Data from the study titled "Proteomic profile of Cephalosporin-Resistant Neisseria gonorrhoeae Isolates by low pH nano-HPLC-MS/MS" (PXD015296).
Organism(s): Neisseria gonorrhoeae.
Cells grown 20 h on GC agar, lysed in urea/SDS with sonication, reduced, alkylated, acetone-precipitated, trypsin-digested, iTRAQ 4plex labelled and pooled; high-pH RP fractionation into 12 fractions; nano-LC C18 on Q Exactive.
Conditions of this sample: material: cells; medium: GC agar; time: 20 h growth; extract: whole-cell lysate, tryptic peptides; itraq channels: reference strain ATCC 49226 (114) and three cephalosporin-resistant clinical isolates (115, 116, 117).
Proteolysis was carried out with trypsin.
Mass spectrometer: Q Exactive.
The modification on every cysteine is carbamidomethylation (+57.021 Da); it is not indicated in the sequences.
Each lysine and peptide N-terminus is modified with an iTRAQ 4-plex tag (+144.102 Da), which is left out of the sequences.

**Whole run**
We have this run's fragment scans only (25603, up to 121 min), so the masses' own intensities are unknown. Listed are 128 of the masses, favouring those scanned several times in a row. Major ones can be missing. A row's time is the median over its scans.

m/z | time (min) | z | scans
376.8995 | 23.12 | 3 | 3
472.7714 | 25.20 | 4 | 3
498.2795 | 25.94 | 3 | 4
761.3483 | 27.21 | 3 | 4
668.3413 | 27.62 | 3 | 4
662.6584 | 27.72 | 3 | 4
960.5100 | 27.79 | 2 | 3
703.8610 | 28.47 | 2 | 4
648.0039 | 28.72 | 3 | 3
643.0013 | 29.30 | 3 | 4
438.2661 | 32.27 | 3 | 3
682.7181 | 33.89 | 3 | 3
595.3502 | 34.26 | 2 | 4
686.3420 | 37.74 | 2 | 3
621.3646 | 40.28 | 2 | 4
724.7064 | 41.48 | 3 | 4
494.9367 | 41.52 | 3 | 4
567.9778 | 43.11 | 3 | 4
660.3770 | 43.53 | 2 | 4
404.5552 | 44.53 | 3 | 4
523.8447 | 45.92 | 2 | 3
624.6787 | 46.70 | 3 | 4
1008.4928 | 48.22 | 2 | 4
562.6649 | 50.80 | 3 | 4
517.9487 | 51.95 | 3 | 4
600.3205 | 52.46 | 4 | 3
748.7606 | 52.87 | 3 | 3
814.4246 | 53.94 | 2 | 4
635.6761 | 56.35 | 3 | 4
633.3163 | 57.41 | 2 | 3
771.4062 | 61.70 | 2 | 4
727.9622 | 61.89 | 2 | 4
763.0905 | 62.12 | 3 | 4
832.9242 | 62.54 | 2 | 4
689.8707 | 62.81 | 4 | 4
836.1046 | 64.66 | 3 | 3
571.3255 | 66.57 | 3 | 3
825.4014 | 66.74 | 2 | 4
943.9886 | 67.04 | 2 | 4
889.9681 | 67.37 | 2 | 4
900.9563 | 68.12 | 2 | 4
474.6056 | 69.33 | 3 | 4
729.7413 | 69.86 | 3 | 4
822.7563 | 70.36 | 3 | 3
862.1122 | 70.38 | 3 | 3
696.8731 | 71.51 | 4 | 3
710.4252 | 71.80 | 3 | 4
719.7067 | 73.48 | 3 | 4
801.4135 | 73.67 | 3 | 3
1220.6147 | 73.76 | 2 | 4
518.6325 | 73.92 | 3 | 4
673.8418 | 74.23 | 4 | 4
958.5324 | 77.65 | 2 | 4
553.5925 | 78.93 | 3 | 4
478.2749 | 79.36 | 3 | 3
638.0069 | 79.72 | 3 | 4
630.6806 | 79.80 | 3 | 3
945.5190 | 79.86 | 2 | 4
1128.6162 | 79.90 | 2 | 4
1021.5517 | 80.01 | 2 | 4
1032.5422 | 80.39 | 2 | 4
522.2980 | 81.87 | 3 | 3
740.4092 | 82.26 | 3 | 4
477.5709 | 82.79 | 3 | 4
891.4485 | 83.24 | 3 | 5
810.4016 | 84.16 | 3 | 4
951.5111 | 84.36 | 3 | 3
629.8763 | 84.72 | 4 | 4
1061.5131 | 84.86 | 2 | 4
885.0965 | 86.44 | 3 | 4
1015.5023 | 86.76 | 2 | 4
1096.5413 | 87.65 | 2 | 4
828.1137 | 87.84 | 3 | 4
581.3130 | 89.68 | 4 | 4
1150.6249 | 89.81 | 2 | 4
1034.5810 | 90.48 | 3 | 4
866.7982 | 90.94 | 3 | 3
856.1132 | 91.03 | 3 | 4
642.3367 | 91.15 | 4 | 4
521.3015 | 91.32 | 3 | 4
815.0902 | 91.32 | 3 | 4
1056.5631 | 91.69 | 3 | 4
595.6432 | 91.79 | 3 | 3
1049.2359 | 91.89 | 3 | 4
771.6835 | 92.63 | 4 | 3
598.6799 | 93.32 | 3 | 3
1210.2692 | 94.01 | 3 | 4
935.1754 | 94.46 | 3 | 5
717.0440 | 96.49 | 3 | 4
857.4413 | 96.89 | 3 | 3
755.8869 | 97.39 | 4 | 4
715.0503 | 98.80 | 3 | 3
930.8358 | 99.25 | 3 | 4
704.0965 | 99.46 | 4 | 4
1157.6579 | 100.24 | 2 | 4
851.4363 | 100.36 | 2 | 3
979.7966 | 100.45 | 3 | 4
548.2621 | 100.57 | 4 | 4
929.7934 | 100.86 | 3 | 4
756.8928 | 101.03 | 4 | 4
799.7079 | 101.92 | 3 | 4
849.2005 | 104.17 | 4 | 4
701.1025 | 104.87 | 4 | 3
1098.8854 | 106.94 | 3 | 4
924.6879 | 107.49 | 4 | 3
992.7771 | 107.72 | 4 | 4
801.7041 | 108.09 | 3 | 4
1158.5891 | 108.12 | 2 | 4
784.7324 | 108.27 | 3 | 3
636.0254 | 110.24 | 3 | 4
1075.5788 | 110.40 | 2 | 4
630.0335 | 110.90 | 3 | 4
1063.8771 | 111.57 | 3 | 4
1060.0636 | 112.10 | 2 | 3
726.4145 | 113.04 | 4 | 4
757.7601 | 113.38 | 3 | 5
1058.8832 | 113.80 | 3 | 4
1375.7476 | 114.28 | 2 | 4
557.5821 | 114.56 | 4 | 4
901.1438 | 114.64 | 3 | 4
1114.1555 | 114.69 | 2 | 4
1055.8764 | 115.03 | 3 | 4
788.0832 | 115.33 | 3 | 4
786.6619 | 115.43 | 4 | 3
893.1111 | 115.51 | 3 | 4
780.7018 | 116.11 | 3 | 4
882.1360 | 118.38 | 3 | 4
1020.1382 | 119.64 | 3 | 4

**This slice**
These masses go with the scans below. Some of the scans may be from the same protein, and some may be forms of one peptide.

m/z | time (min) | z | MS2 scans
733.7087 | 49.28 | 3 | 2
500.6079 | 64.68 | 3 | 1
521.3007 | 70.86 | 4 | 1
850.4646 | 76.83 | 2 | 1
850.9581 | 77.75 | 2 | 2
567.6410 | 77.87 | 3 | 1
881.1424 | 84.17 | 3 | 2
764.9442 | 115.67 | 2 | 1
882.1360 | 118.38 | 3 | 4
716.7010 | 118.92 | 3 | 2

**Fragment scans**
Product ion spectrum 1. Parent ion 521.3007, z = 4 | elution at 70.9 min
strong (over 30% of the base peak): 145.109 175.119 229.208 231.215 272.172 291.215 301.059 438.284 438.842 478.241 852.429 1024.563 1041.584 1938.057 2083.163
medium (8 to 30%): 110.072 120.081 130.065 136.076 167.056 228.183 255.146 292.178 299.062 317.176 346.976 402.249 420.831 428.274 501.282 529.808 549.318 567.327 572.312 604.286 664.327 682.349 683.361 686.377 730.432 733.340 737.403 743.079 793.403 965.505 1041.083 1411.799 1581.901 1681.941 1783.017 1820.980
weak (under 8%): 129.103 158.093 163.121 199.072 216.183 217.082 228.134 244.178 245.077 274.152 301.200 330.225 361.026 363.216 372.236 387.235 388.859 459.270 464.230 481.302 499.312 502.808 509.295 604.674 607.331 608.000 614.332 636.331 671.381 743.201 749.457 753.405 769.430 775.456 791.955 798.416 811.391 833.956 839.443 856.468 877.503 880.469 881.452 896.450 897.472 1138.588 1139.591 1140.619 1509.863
Proposed sequence: VQEAVKDFFGKEPR
Confidence: confident
From: Chaperone protein DnaK (dnaK, Q5F6W5)
Assigned peaks:
- y2, 272.172
- b7-NH3, 1041.584
- whole tag, 145.109
- y1, 175.119
- y7, 1024.563
- immonium F, 120.081
- b7²⁺, 529.808
- b3, 501.282
- b4, 572.312
- y11, 1581.901
- y2-NH3, 255.146
- y9, 1411.799
- y13-H2O, 1820.980
- y5, 730.432
- b2, 372.236
- a1, 216.183
- b1, 244.178
- y6, 877.503
- int GKE, 459.270
- y1-NH3, 158.093
- y8, 1139.591
- b5, 671.381

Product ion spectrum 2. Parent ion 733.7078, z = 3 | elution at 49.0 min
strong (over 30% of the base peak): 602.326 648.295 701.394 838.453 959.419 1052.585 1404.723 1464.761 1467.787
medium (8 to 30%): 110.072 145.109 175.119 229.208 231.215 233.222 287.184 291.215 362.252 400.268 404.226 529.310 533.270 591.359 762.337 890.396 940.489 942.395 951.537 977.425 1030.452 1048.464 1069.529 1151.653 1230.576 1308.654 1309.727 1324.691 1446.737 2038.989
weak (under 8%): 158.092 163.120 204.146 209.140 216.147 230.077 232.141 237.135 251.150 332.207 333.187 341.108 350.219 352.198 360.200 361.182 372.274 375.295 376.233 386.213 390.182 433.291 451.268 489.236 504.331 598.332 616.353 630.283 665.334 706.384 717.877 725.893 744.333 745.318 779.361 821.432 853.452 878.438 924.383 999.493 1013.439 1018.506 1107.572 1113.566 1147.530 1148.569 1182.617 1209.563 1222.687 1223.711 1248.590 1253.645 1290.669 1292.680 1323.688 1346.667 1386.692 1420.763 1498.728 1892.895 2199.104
Proposed sequence: STAEDNQSAVTIHVLQGER
Confidence: confident
From: Chaperone protein DnaK (dnaK, Q5F6W5)
Assigned peaks:
- y7, 838.453
- y9, 1052.585
- y5, 602.326
- y6, 701.394
- b8-H2O, 959.419
- b5, 648.295
- b6, 762.337
- b4, 533.270
- y8, 951.537
- y10, 1151.653
- b7, 890.396
- b9-H2O, 1030.452
- y1, 175.119
- immonium H, 110.072
- b3, 404.226
- y12, 1309.727
- b9, 1048.464
- whole tag, 145.109
- b8, 977.425
- b11-H2O, 1230.576
- y11, 1222.687
- int HV-CO, 209.140
- y4, 489.236
- b11, 1248.590
- int TIH, 352.198
- int HV, 237.135
- y3, 361.182
- b10, 1147.530
- y13-NH3, 1420.763
- parent, 2199.104
- b5-H2O, 630.283
- int IHV, 350.219
- y7-NH3, 821.432
- b1, 232.141
- b2, 333.187
- int VTIH, 451.268
- int IH, 251.150
- y1-NH3, 158.092
- a1, 204.146
- b6-NH3, 745.318
- a3, 376.233
- b13, 1498.728
- b3-H2O, 386.213
- int DN, 230.077
- b6-H2O, 744.333

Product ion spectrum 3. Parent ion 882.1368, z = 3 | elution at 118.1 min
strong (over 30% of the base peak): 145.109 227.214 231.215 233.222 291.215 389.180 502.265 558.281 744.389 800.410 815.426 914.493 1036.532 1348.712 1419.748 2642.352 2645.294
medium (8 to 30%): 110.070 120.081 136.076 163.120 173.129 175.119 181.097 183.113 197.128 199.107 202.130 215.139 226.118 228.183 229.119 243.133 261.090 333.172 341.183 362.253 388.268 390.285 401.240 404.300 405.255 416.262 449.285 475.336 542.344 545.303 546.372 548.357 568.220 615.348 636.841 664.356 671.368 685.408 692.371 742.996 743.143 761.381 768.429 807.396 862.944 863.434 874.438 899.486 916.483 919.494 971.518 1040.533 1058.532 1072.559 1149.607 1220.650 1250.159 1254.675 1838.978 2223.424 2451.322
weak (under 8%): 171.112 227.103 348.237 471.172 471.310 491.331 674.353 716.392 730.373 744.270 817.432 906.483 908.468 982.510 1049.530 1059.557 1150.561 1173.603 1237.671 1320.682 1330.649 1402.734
Proposed sequence: GMPQIEVTFDIDAN(deam)GILHVSAK
Confidence: leaning
Other contenders: GMPQIEVTFDIDANGILHVSAK as its M+1 isotope - doubtful
From: Chaperone protein DnaK (dnaK, Q5F6W5)
Assigned peaks (first sequence):
- y1, 291.215
- y16-NH3²⁺, 914.493
- b6, 800.410
- whole tag, 145.109
- b4, 558.281
- y3, 449.285
- immonium H, 110.070
- immonium F, 120.081
- y4, 548.357
- y5, 685.408
- b2, 333.172
- b1, 202.130
- b7, 899.486
- b5, 671.368
- y2, 362.253
- b8-H2O, 982.510

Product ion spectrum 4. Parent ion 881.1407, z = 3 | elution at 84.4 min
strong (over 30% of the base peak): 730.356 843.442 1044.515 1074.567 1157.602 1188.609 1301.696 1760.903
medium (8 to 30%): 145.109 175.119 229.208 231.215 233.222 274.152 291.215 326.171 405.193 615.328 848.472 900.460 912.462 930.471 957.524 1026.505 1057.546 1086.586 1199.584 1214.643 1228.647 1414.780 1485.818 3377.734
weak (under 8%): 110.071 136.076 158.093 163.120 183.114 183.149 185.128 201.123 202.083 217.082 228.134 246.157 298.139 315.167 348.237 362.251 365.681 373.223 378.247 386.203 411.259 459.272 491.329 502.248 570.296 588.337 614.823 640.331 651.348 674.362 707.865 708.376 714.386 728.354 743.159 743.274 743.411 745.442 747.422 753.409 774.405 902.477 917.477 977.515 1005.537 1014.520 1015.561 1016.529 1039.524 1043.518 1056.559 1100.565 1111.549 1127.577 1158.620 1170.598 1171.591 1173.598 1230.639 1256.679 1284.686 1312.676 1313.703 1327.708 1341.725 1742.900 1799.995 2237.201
Proposed sequence: KDVNPDEAVAVGAAIQGEVLSGGR as its M+1 isotope
Confidence: fairly confident
From: Chaperone protein DnaK (dnaK, Q5F6W5)
Assigned peaks:
- b8, 1157.602
- b7, 1086.586
- y1, 175.119
- b6, 957.524
- whole tag, 145.109
- y13, 1214.643
- b9, 1256.679
- y9, 902.477
- y10, 1015.561
- b10, 1327.708
- b4, 745.442
- y8, 774.405
- y14, 1313.703
- y6, 588.337
- b4²⁺, 373.223
- y1-NH3, 158.093
- b8-H2O²⁺, 570.296

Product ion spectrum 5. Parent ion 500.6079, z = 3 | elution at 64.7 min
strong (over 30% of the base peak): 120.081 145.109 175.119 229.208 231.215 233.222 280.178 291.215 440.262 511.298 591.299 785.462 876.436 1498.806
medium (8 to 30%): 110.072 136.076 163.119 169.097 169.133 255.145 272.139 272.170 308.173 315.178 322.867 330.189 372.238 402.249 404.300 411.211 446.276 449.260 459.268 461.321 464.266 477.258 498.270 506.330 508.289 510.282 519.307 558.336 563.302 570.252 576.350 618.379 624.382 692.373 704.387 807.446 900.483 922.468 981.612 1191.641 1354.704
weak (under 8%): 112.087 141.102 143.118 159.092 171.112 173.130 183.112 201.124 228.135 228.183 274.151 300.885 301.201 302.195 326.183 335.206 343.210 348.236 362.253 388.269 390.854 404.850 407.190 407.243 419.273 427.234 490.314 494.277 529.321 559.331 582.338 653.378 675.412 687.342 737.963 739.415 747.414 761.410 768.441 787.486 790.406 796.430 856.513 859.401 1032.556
Proposed sequence: GQFNLGDIAPAPR
Confidence: confident
From: Chaperone protein DnaK (dnaK, Q5F6W5)
Assigned peaks:
- y4, 440.262
- b4, 591.299
- b7, 876.436
- whole tag, 145.109
- immonium F, 120.081
- y1, 175.119
- y5, 511.298
- y2-NH3, 255.145
- b2, 330.189
- b3, 477.258
- y2, 272.170
- a3, 449.260
- y6, 624.382
- b5, 704.387
- a4, 563.302
- y8, 796.430
- b7-NH3, 859.401
- y3-NH3, 326.183
- y3, 343.210
- a2, 302.195
- immonium R-NH3, 112.087
- y7, 739.415
- b6, 761.410
- y5-NH3, 494.277

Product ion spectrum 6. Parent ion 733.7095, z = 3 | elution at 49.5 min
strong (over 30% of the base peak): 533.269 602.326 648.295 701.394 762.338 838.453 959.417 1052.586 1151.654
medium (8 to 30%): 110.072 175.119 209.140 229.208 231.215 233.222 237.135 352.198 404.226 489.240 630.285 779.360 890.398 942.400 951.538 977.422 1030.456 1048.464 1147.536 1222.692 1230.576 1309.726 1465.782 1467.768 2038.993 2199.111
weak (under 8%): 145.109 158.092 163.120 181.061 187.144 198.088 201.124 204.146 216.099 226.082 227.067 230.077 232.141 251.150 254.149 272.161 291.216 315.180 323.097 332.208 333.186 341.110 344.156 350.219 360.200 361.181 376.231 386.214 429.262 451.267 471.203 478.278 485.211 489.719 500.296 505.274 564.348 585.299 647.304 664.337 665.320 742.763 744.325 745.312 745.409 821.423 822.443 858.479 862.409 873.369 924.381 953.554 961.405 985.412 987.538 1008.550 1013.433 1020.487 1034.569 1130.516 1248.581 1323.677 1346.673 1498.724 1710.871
The same precursor as scan 2. Shared peaks include scan 2's y5, y6, y7, y8, y9, y10, y11 and y12.
Proposed sequence: STAEDNQSAVTIHVLQGER
Confidence: confident
From: Chaperone protein DnaK (dnaK, Q5F6W5)
Assigned peaks:
- y7, 838.453
- y9, 1052.586
- y6, 701.394
- b5, 648.295
- y5, 602.326
- b8-H2O, 959.417
- b4, 533.269
- b6, 762.338
- y10, 1151.654
- y8, 951.538
- b7, 890.398
- b9-H2O, 1030.456
- b3, 404.226
- immonium H, 110.072
- y12, 1309.726
- y11, 1222.692
- b9, 1048.464
- b11-H2O, 1230.576
- b8, 977.422
- y4, 489.240
- y1, 175.119
- int HV-CO, 209.140
- int TIH, 352.198
- int HV, 237.135
- b10, 1147.536
- parent, 2199.111
- b5-H2O, 630.285
- int VTIH, 451.267
- b2, 333.186
- b1, 232.141
- y3, 361.181
- b7-NH3, 873.369
- b15, 1710.871
- int IHV, 350.219
- b6-H2O, 744.325
- whole tag, 145.109
- int IH, 251.150
- b11, 1248.581
- b13, 1498.724
- y7-NH3, 821.423
- a3, 376.231
- int DN, 230.077
- b6-NH3, 745.312
- a4, 505.274
- y3-NH3, 344.156
- y1-NH3, 158.092
- a1, 204.146
- int HVLQ, 478.278
- b3-H2O, 386.214
- int QS-H2O, 198.088
- y5-NH3, 585.299
- b2-H2O, 315.180
- int QS, 216.099
- int AVT-H2O, 254.149
- b10-NH3, 1130.516
- int AVT, 272.161
- y9-H2O, 1034.569
- int VT, 201.124

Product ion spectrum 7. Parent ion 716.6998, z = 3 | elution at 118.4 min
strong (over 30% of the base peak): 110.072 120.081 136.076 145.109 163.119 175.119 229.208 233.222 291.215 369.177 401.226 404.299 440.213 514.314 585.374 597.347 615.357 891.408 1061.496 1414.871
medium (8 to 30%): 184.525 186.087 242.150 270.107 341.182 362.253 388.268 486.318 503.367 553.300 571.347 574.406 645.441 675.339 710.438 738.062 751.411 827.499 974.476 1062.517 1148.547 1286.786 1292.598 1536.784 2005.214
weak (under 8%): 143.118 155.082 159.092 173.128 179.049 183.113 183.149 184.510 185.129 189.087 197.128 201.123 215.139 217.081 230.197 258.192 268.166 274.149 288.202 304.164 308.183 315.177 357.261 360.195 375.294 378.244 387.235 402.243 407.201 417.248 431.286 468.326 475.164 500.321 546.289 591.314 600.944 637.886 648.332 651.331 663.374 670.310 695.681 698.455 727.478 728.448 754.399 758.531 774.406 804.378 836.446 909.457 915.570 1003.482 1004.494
Proposed sequence: AANITIQGSSGLSEEEIER
Confidence: confident
From: Chaperone protein DnaK (dnaK, Q5F6W5)
Assigned peaks:
- b5-H2O, 597.347
- y7, 891.408
- y1, 175.119
- b3, 401.226
- whole tag, 145.109
- b4, 514.314
- b5, 615.357
- y9, 1061.496
- y12, 1292.598
- b6-H2O, 710.438
- y10, 1148.547
- y5, 675.339
- a4, 486.318
- y8, 1004.494
- b6, 728.448
- y4, 546.289
- y6, 804.378
- y3, 417.248
- y2, 304.164

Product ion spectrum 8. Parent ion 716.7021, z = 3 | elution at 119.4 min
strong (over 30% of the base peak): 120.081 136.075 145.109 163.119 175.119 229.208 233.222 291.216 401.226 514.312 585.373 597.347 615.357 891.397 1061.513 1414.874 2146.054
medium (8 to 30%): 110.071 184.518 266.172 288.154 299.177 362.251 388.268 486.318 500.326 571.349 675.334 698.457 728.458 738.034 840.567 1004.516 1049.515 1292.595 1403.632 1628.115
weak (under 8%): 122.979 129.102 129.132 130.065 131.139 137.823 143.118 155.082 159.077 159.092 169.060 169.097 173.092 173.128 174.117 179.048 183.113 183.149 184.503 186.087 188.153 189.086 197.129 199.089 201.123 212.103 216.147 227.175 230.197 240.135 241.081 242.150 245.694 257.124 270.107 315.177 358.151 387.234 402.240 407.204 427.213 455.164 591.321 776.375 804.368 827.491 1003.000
The same precursor as scan 7. Recurring here: that scan's b4, b5, y1, y5, y6, y7, y9 and y12.
Proposed sequence: AANITIQGSSGLSEEEIER
Confidence: confident
From: Chaperone protein DnaK (dnaK, Q5F6W5)
Assigned peaks:
- b5-H2O, 597.347
- b4, 514.312
- b3, 401.226
- b5, 615.357
- y7, 891.397
- y1, 175.119
- whole tag, 145.109
- y9, 1061.513
- y12, 1292.595
- y5, 675.334
- a4, 486.318
- y13-NH3, 1403.632
- y6, 804.368
- b1, 216.147
- a1, 188.153

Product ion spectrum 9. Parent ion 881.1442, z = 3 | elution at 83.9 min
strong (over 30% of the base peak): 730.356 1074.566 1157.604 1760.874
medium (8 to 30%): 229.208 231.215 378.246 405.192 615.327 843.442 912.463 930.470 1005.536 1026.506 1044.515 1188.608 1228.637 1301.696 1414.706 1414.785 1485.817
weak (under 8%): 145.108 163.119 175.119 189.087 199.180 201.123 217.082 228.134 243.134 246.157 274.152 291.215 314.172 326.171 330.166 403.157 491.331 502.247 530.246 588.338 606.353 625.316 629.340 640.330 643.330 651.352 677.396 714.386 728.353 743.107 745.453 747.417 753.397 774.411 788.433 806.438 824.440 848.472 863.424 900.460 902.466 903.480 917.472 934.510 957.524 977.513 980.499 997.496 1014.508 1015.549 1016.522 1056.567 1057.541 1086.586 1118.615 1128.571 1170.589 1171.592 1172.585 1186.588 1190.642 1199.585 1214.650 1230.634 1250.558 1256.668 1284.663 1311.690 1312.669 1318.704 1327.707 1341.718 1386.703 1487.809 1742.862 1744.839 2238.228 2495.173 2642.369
Proposed sequence: KDVNPDEAVAVGAAIQGEVLSGGR as its M+1 isotope
Confidence: fairly confident
From: Chaperone protein DnaK (dnaK, Q5F6W5)
Assigned peaks:
- b8, 1157.604
- y21²⁺, 1005.536
- b7, 1086.586
- y1, 175.119
- b6, 957.524
- whole tag, 145.108
- y9, 902.466
- b9, 1256.668
- y10, 1015.549
- b10, 1327.707
- y13, 1214.650
- y6, 588.338
- y8, 774.411
- b4, 745.453

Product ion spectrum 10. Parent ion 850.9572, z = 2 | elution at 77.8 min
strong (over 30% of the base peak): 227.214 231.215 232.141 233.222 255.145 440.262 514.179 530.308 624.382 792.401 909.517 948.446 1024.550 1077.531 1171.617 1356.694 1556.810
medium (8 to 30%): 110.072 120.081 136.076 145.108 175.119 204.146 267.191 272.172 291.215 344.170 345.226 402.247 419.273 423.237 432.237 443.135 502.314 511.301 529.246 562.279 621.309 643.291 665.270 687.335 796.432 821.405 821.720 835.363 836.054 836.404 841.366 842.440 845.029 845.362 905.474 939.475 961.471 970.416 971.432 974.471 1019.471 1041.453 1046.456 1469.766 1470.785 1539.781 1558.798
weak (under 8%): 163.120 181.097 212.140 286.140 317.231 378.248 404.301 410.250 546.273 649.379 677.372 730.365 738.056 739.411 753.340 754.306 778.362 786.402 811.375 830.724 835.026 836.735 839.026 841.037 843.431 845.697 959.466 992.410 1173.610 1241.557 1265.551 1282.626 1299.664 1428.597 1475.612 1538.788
Compared with scan 5, the neutral mass is about 201.10 Da heavier. Shared peaks include scan 5's y1, y2, y4, y5, y6, y7 and y8. Moved by the same mass: that scan's b4 to 792.401 (b6 here), b7 to 1077.531 (b9 here).
Proposed sequence: SLGQFN(deam)LGDIAPAPR
Confidence: confident
From: Chaperone protein DnaK (dnaK, Q5F6W5)
Assigned peaks:
- y6, 624.382
- y9, 909.517
- y13, 1356.694
- y11, 1171.617
- b6, 792.401
- y2-NH3, 255.145
- b4, 530.308
- b1, 232.141
- b9, 1077.531
- y10, 1024.550
- y4, 440.262
- whole tag, 145.108
- y8, 796.432
- b3, 402.247
- a1, 204.146
- y14, 1469.766
- y5, 511.301
- y2, 272.172
- y4-NH3, 423.237
- y1, 175.119
- b2, 345.226
- a4, 502.314
- parent-NH3²⁺, 842.440
- immonium F, 120.081
- b5, 677.372
- a2, 317.231
- y7, 739.411
- int N(deam)LG, 286.140
- a5, 649.379
- y12, 1299.664

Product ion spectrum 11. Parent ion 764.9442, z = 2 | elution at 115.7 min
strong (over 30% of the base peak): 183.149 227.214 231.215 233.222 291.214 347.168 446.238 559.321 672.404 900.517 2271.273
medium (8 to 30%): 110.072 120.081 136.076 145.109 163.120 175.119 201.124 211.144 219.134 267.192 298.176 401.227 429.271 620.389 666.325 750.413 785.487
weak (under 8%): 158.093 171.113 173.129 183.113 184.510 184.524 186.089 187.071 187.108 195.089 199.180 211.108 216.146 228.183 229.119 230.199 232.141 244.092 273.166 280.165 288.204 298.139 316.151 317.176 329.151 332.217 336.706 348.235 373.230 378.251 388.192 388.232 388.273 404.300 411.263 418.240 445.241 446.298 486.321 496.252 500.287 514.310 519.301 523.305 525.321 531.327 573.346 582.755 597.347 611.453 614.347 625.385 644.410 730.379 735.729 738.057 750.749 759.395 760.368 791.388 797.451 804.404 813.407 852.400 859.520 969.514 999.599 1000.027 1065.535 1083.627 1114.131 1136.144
Proposed sequence: SDVLLLDVTPLSL
Confidence: fairly confident
From: Chaperone protein DnaK (dnaK, Q5F6W5)
Assigned peaks:
- b4, 559.321
- b5, 672.404
- b7, 900.517
- b3, 446.238
- b2, 347.168
- y4, 429.271
- whole tag, 145.109
- b6, 785.487
- int VTP, 298.176
- y2-H2O, 201.124
- y2, 219.134
- int DVT-H2O, 298.139
- a5, 644.410
- int VTP-H2O, 280.165
- a4, 531.327
- a3, 418.240
- y4-H2O, 411.263
- int DVT, 316.151
- b1, 232.141
- y3, 332.217

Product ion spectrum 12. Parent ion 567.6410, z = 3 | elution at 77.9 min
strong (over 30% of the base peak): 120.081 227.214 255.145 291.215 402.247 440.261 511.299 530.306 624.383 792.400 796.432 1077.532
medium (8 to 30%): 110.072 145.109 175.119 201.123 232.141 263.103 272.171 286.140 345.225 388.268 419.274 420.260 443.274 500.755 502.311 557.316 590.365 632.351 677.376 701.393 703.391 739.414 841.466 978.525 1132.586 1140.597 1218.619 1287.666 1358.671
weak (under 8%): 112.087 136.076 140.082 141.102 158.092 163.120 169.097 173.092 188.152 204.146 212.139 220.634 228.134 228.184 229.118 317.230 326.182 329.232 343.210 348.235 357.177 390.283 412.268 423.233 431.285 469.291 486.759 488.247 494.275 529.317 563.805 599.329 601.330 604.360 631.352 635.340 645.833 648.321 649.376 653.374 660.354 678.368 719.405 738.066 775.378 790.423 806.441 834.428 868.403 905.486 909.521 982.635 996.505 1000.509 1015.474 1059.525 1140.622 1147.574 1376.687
Same neutral mass as scan 10, in a different charge state and at about the same time. The peaks in common include that scan's y1, y2, y4, y5, y6, y7, y8 and y9.
Proposed sequence: SLGQFN(deam)LGDIAPAPR
Confidence: confident
From: Chaperone protein DnaK (dnaK, Q5F6W5)
Assigned peaks:
- b6, 792.400
- y4, 440.261
- b4, 530.306
- y5, 511.299
- y8, 796.432
- y2-NH3, 255.145
- y6, 624.383
- b9, 1077.532
- immonium F, 120.081
- b3, 402.247
- whole tag, 145.109
- y7, 739.414
- y1, 175.119
- a4, 502.311
- y2, 272.171
- b2, 345.225
- b1, 232.141
- int N(deam)L-CO, 201.123
- b5, 677.376
- int N(deam)LG, 286.140
- int FN(deam), 263.103
- int AP, 169.097
- y4²⁺, 220.634
- y3, 343.210
- b6-NH3, 775.378
- int AP-CO, 141.102
- y9, 909.521
- b7, 905.486
- y4-NH3, 423.233
- y1-NH3, 158.092
- y3-NH3, 326.182
- b5-NH3, 660.354
- a5, 649.376
- a1, 204.146
- b9-H2O, 1059.525
- y5-NH3, 494.275
- int N(deam)L, 229.118
- a2, 317.230
- int GDIA, 357.177
- immonium R-NH3, 112.087

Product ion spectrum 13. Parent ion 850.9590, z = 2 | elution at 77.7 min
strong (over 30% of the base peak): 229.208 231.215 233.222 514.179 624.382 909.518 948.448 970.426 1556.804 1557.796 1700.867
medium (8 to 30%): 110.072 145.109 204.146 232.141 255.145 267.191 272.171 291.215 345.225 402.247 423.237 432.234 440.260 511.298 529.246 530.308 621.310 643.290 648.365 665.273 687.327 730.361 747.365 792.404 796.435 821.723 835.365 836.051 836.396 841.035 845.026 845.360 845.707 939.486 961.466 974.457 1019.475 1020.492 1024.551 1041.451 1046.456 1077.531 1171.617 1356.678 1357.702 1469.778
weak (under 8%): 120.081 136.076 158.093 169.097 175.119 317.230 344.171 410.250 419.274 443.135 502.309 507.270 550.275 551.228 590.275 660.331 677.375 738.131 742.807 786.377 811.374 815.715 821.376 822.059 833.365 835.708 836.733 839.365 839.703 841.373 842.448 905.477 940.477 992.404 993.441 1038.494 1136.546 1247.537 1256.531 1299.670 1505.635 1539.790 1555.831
The same neutral mass as scan 12, at another charge and at about the same time. Recurring here: scan 12's b9, y1, y2, y4, y5, y6, y8 and y9.
Proposed sequence: SLGQFN(deam)LGDIAPAPR
Confidence: confident
From: Chaperone protein DnaK (dnaK, Q5F6W5)
Assigned peaks:
- y6, 624.382
- y9, 909.518
- b6, 792.404
- y11, 1171.617
- b4, 530.308
- b9, 1077.531
- y14, 1469.778
- y4, 440.260
- y2-NH3, 255.145
- b1, 232.141
- y13, 1356.678
- y10, 1024.551
- whole tag, 145.109
- y8, 796.435
- b3, 402.247
- a1, 204.146
- y5, 511.298
- y4-NH3, 423.237
- b2, 345.225
- y2, 272.171
- b5, 677.375
- y1, 175.119
- immonium F, 120.081
- a4, 502.309
- b7, 905.477
- a2, 317.230
- y1-NH3, 158.093
- y12, 1299.670
- parent-NH3²⁺, 842.448

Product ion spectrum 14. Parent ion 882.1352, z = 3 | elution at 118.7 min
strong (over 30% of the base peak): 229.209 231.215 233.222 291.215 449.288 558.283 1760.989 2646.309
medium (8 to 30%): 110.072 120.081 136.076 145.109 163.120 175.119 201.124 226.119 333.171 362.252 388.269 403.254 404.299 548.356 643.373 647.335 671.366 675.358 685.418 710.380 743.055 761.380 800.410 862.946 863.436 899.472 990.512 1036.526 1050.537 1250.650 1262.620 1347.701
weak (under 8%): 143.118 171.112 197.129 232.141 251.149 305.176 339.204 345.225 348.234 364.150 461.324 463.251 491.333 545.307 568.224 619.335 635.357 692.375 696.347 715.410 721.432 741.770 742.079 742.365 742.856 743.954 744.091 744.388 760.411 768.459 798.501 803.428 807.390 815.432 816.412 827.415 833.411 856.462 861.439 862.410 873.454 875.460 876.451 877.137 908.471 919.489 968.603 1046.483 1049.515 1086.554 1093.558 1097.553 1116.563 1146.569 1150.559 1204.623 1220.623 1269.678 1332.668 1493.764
Proposed sequence: GMPQIEVTFDIDAN(deam)GILHVSAK
Confidence: fairly confident
From: Chaperone protein DnaK (dnaK, Q5F6W5)
Assigned peaks:
- y1, 291.215
- b4, 558.283
- y3, 449.288
- immonium H, 110.072
- immonium F, 120.081
- b6, 800.410
- whole tag, 145.109
- b5, 671.366
- y4, 548.356
- y5, 685.418
- b7, 899.472
- b2, 333.171
- y2, 362.252
- b10, 1262.620
- a5, 643.373
- y11, 1269.678
- y6, 798.501
- y8, 968.603
- int TFD, 364.150
- parent-NH3³⁺, 876.451
- y2-NH3, 345.225
- a2, 305.176
- int PQI, 339.204
- y11²⁺, 635.357
- y15²⁺, 873.454

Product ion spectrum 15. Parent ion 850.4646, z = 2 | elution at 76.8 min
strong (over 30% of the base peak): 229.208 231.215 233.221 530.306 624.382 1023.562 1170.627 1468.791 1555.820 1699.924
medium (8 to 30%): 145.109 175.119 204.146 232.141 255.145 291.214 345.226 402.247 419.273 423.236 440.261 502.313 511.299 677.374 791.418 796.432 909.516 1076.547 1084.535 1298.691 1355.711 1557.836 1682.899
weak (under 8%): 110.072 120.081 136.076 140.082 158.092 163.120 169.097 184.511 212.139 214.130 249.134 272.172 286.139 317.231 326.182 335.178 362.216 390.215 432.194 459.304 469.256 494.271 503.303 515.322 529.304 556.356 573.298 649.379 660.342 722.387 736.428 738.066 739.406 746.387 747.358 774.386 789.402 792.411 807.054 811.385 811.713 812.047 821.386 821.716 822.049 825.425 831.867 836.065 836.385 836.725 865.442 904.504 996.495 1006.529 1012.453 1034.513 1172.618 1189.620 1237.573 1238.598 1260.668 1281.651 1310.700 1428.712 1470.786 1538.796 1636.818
Against scan 10, this peptide measures about 0.99 Da lighter. The peaks in common include that scan's y1, y2, y4, y5, y6, y7, y8 and y9. Moved by the same mass: that scan's b6 to 791.418, b9 to 1076.547, y10 to 1023.562, y11 to 1170.627, y12 to 1298.691.
Proposed sequence: SLGQFNLGDIAPAPR
Confidence: confident
From: Chaperone protein DnaK (dnaK, Q5F6W5)
Assigned peaks:
- parent, 1699.924
- y6, 624.382
- y11, 1170.627
- y14, 1468.791
- b4, 530.306
- y10, 1023.562
- y8, 796.432
- b1, 232.141
- y2-NH3, 255.145
- y13, 1355.711
- y4, 440.261
- y9, 909.516
- b9, 1076.547
- whole tag, 145.109
- b6, 791.418
- b3, 402.247
- y12, 1298.691
- y5, 511.299
- y1, 175.119
- a1, 204.146
- b2, 345.226
- a4, 502.313
- y4-NH3, 423.236
- b5, 677.374
- y2, 272.172
- immonium F, 120.081
- b7, 904.504
- y7, 739.406
- y10-NH3, 1006.529
- a2, 317.231
- a5, 649.379
- y1-NH3, 158.092
- y3-NH3, 326.182
- b11, 1260.668
- y7-NH3, 722.387
- y12-NH3, 1281.651
- y5-NH3, 494.271
- int LGD, 286.139
- b5-NH3, 660.342
- int AP, 169.097
- b6-NH3, 774.386

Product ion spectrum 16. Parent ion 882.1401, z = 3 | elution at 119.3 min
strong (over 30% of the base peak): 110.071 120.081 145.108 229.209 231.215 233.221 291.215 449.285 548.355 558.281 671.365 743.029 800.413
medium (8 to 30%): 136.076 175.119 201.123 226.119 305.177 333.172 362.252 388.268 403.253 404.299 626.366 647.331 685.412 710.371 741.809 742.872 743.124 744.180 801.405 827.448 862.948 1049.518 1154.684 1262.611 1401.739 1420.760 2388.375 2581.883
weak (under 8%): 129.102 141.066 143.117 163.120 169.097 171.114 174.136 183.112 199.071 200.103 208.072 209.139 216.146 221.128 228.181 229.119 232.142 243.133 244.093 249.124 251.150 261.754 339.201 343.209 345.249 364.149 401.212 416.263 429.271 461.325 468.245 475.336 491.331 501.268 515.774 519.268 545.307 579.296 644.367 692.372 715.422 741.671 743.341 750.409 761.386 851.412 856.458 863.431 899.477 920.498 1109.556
Proposed sequence: GMPQIEVTFDIDANGILHVSAK as its M+1 isotope
Confidence: leaning
Other contenders: GMPQIEVTFDIDAN(deam)GILHVSAK - doubtful
From: Chaperone protein DnaK (dnaK, Q5F6W5)
Assigned peaks (first sequence):
- y1, 291.215
- y3, 449.285
- b4, 558.281
- b6, 800.413
- immonium H, 110.071
- whole tag, 145.108
- y4, 548.355
- b5, 671.365
- immonium F, 120.081
- y5, 685.412
- b2, 333.172
- y2, 362.252
- b10, 1262.611
- a2, 305.177
- b7, 899.477
- int PQIE, 468.245
- int TFD, 364.149
- y5²⁺, 343.209
- int PQI, 339.201
- a1, 174.136

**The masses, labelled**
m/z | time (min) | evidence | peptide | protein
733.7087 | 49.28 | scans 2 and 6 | STAEDNQSAVTIHVLQGER | dnaK
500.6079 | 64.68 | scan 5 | GQFNLGDIAPAPR | dnaK
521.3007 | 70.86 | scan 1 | VQEAVKDFFGKEPR | dnaK
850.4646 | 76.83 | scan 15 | SLGQFNLGDIAPAPR | dnaK
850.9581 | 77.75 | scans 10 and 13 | SLGQFN(deam)LGDIAPAPR | dnaK
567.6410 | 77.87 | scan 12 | SLGQFN(deam)LGDIAPAPR | dnaK
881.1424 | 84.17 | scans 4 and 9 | KDVNPDEAVAVGAAIQGEVLSGGR as its M+1 isotope | dnaK
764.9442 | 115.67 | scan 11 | SDVLLLDVTPLSL | dnaK
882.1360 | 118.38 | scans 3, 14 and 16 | GMPQIEVTFDIDAN(deam)GILHVSAK | dnaK
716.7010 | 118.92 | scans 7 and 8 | AANITIQGSSGLSEEEIER | dnaK

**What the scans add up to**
- Scans 1, 2, 3, 4, 5, 6, 7, 8, 9, 10, 11, 12, 13, 14, 15 and 16: 8 peptides of Chaperone protein DnaK (dnaK, Q5F6W5). These scans cover residues 350-400, 428-446, 454-490 and 497-515 of its 642 residues.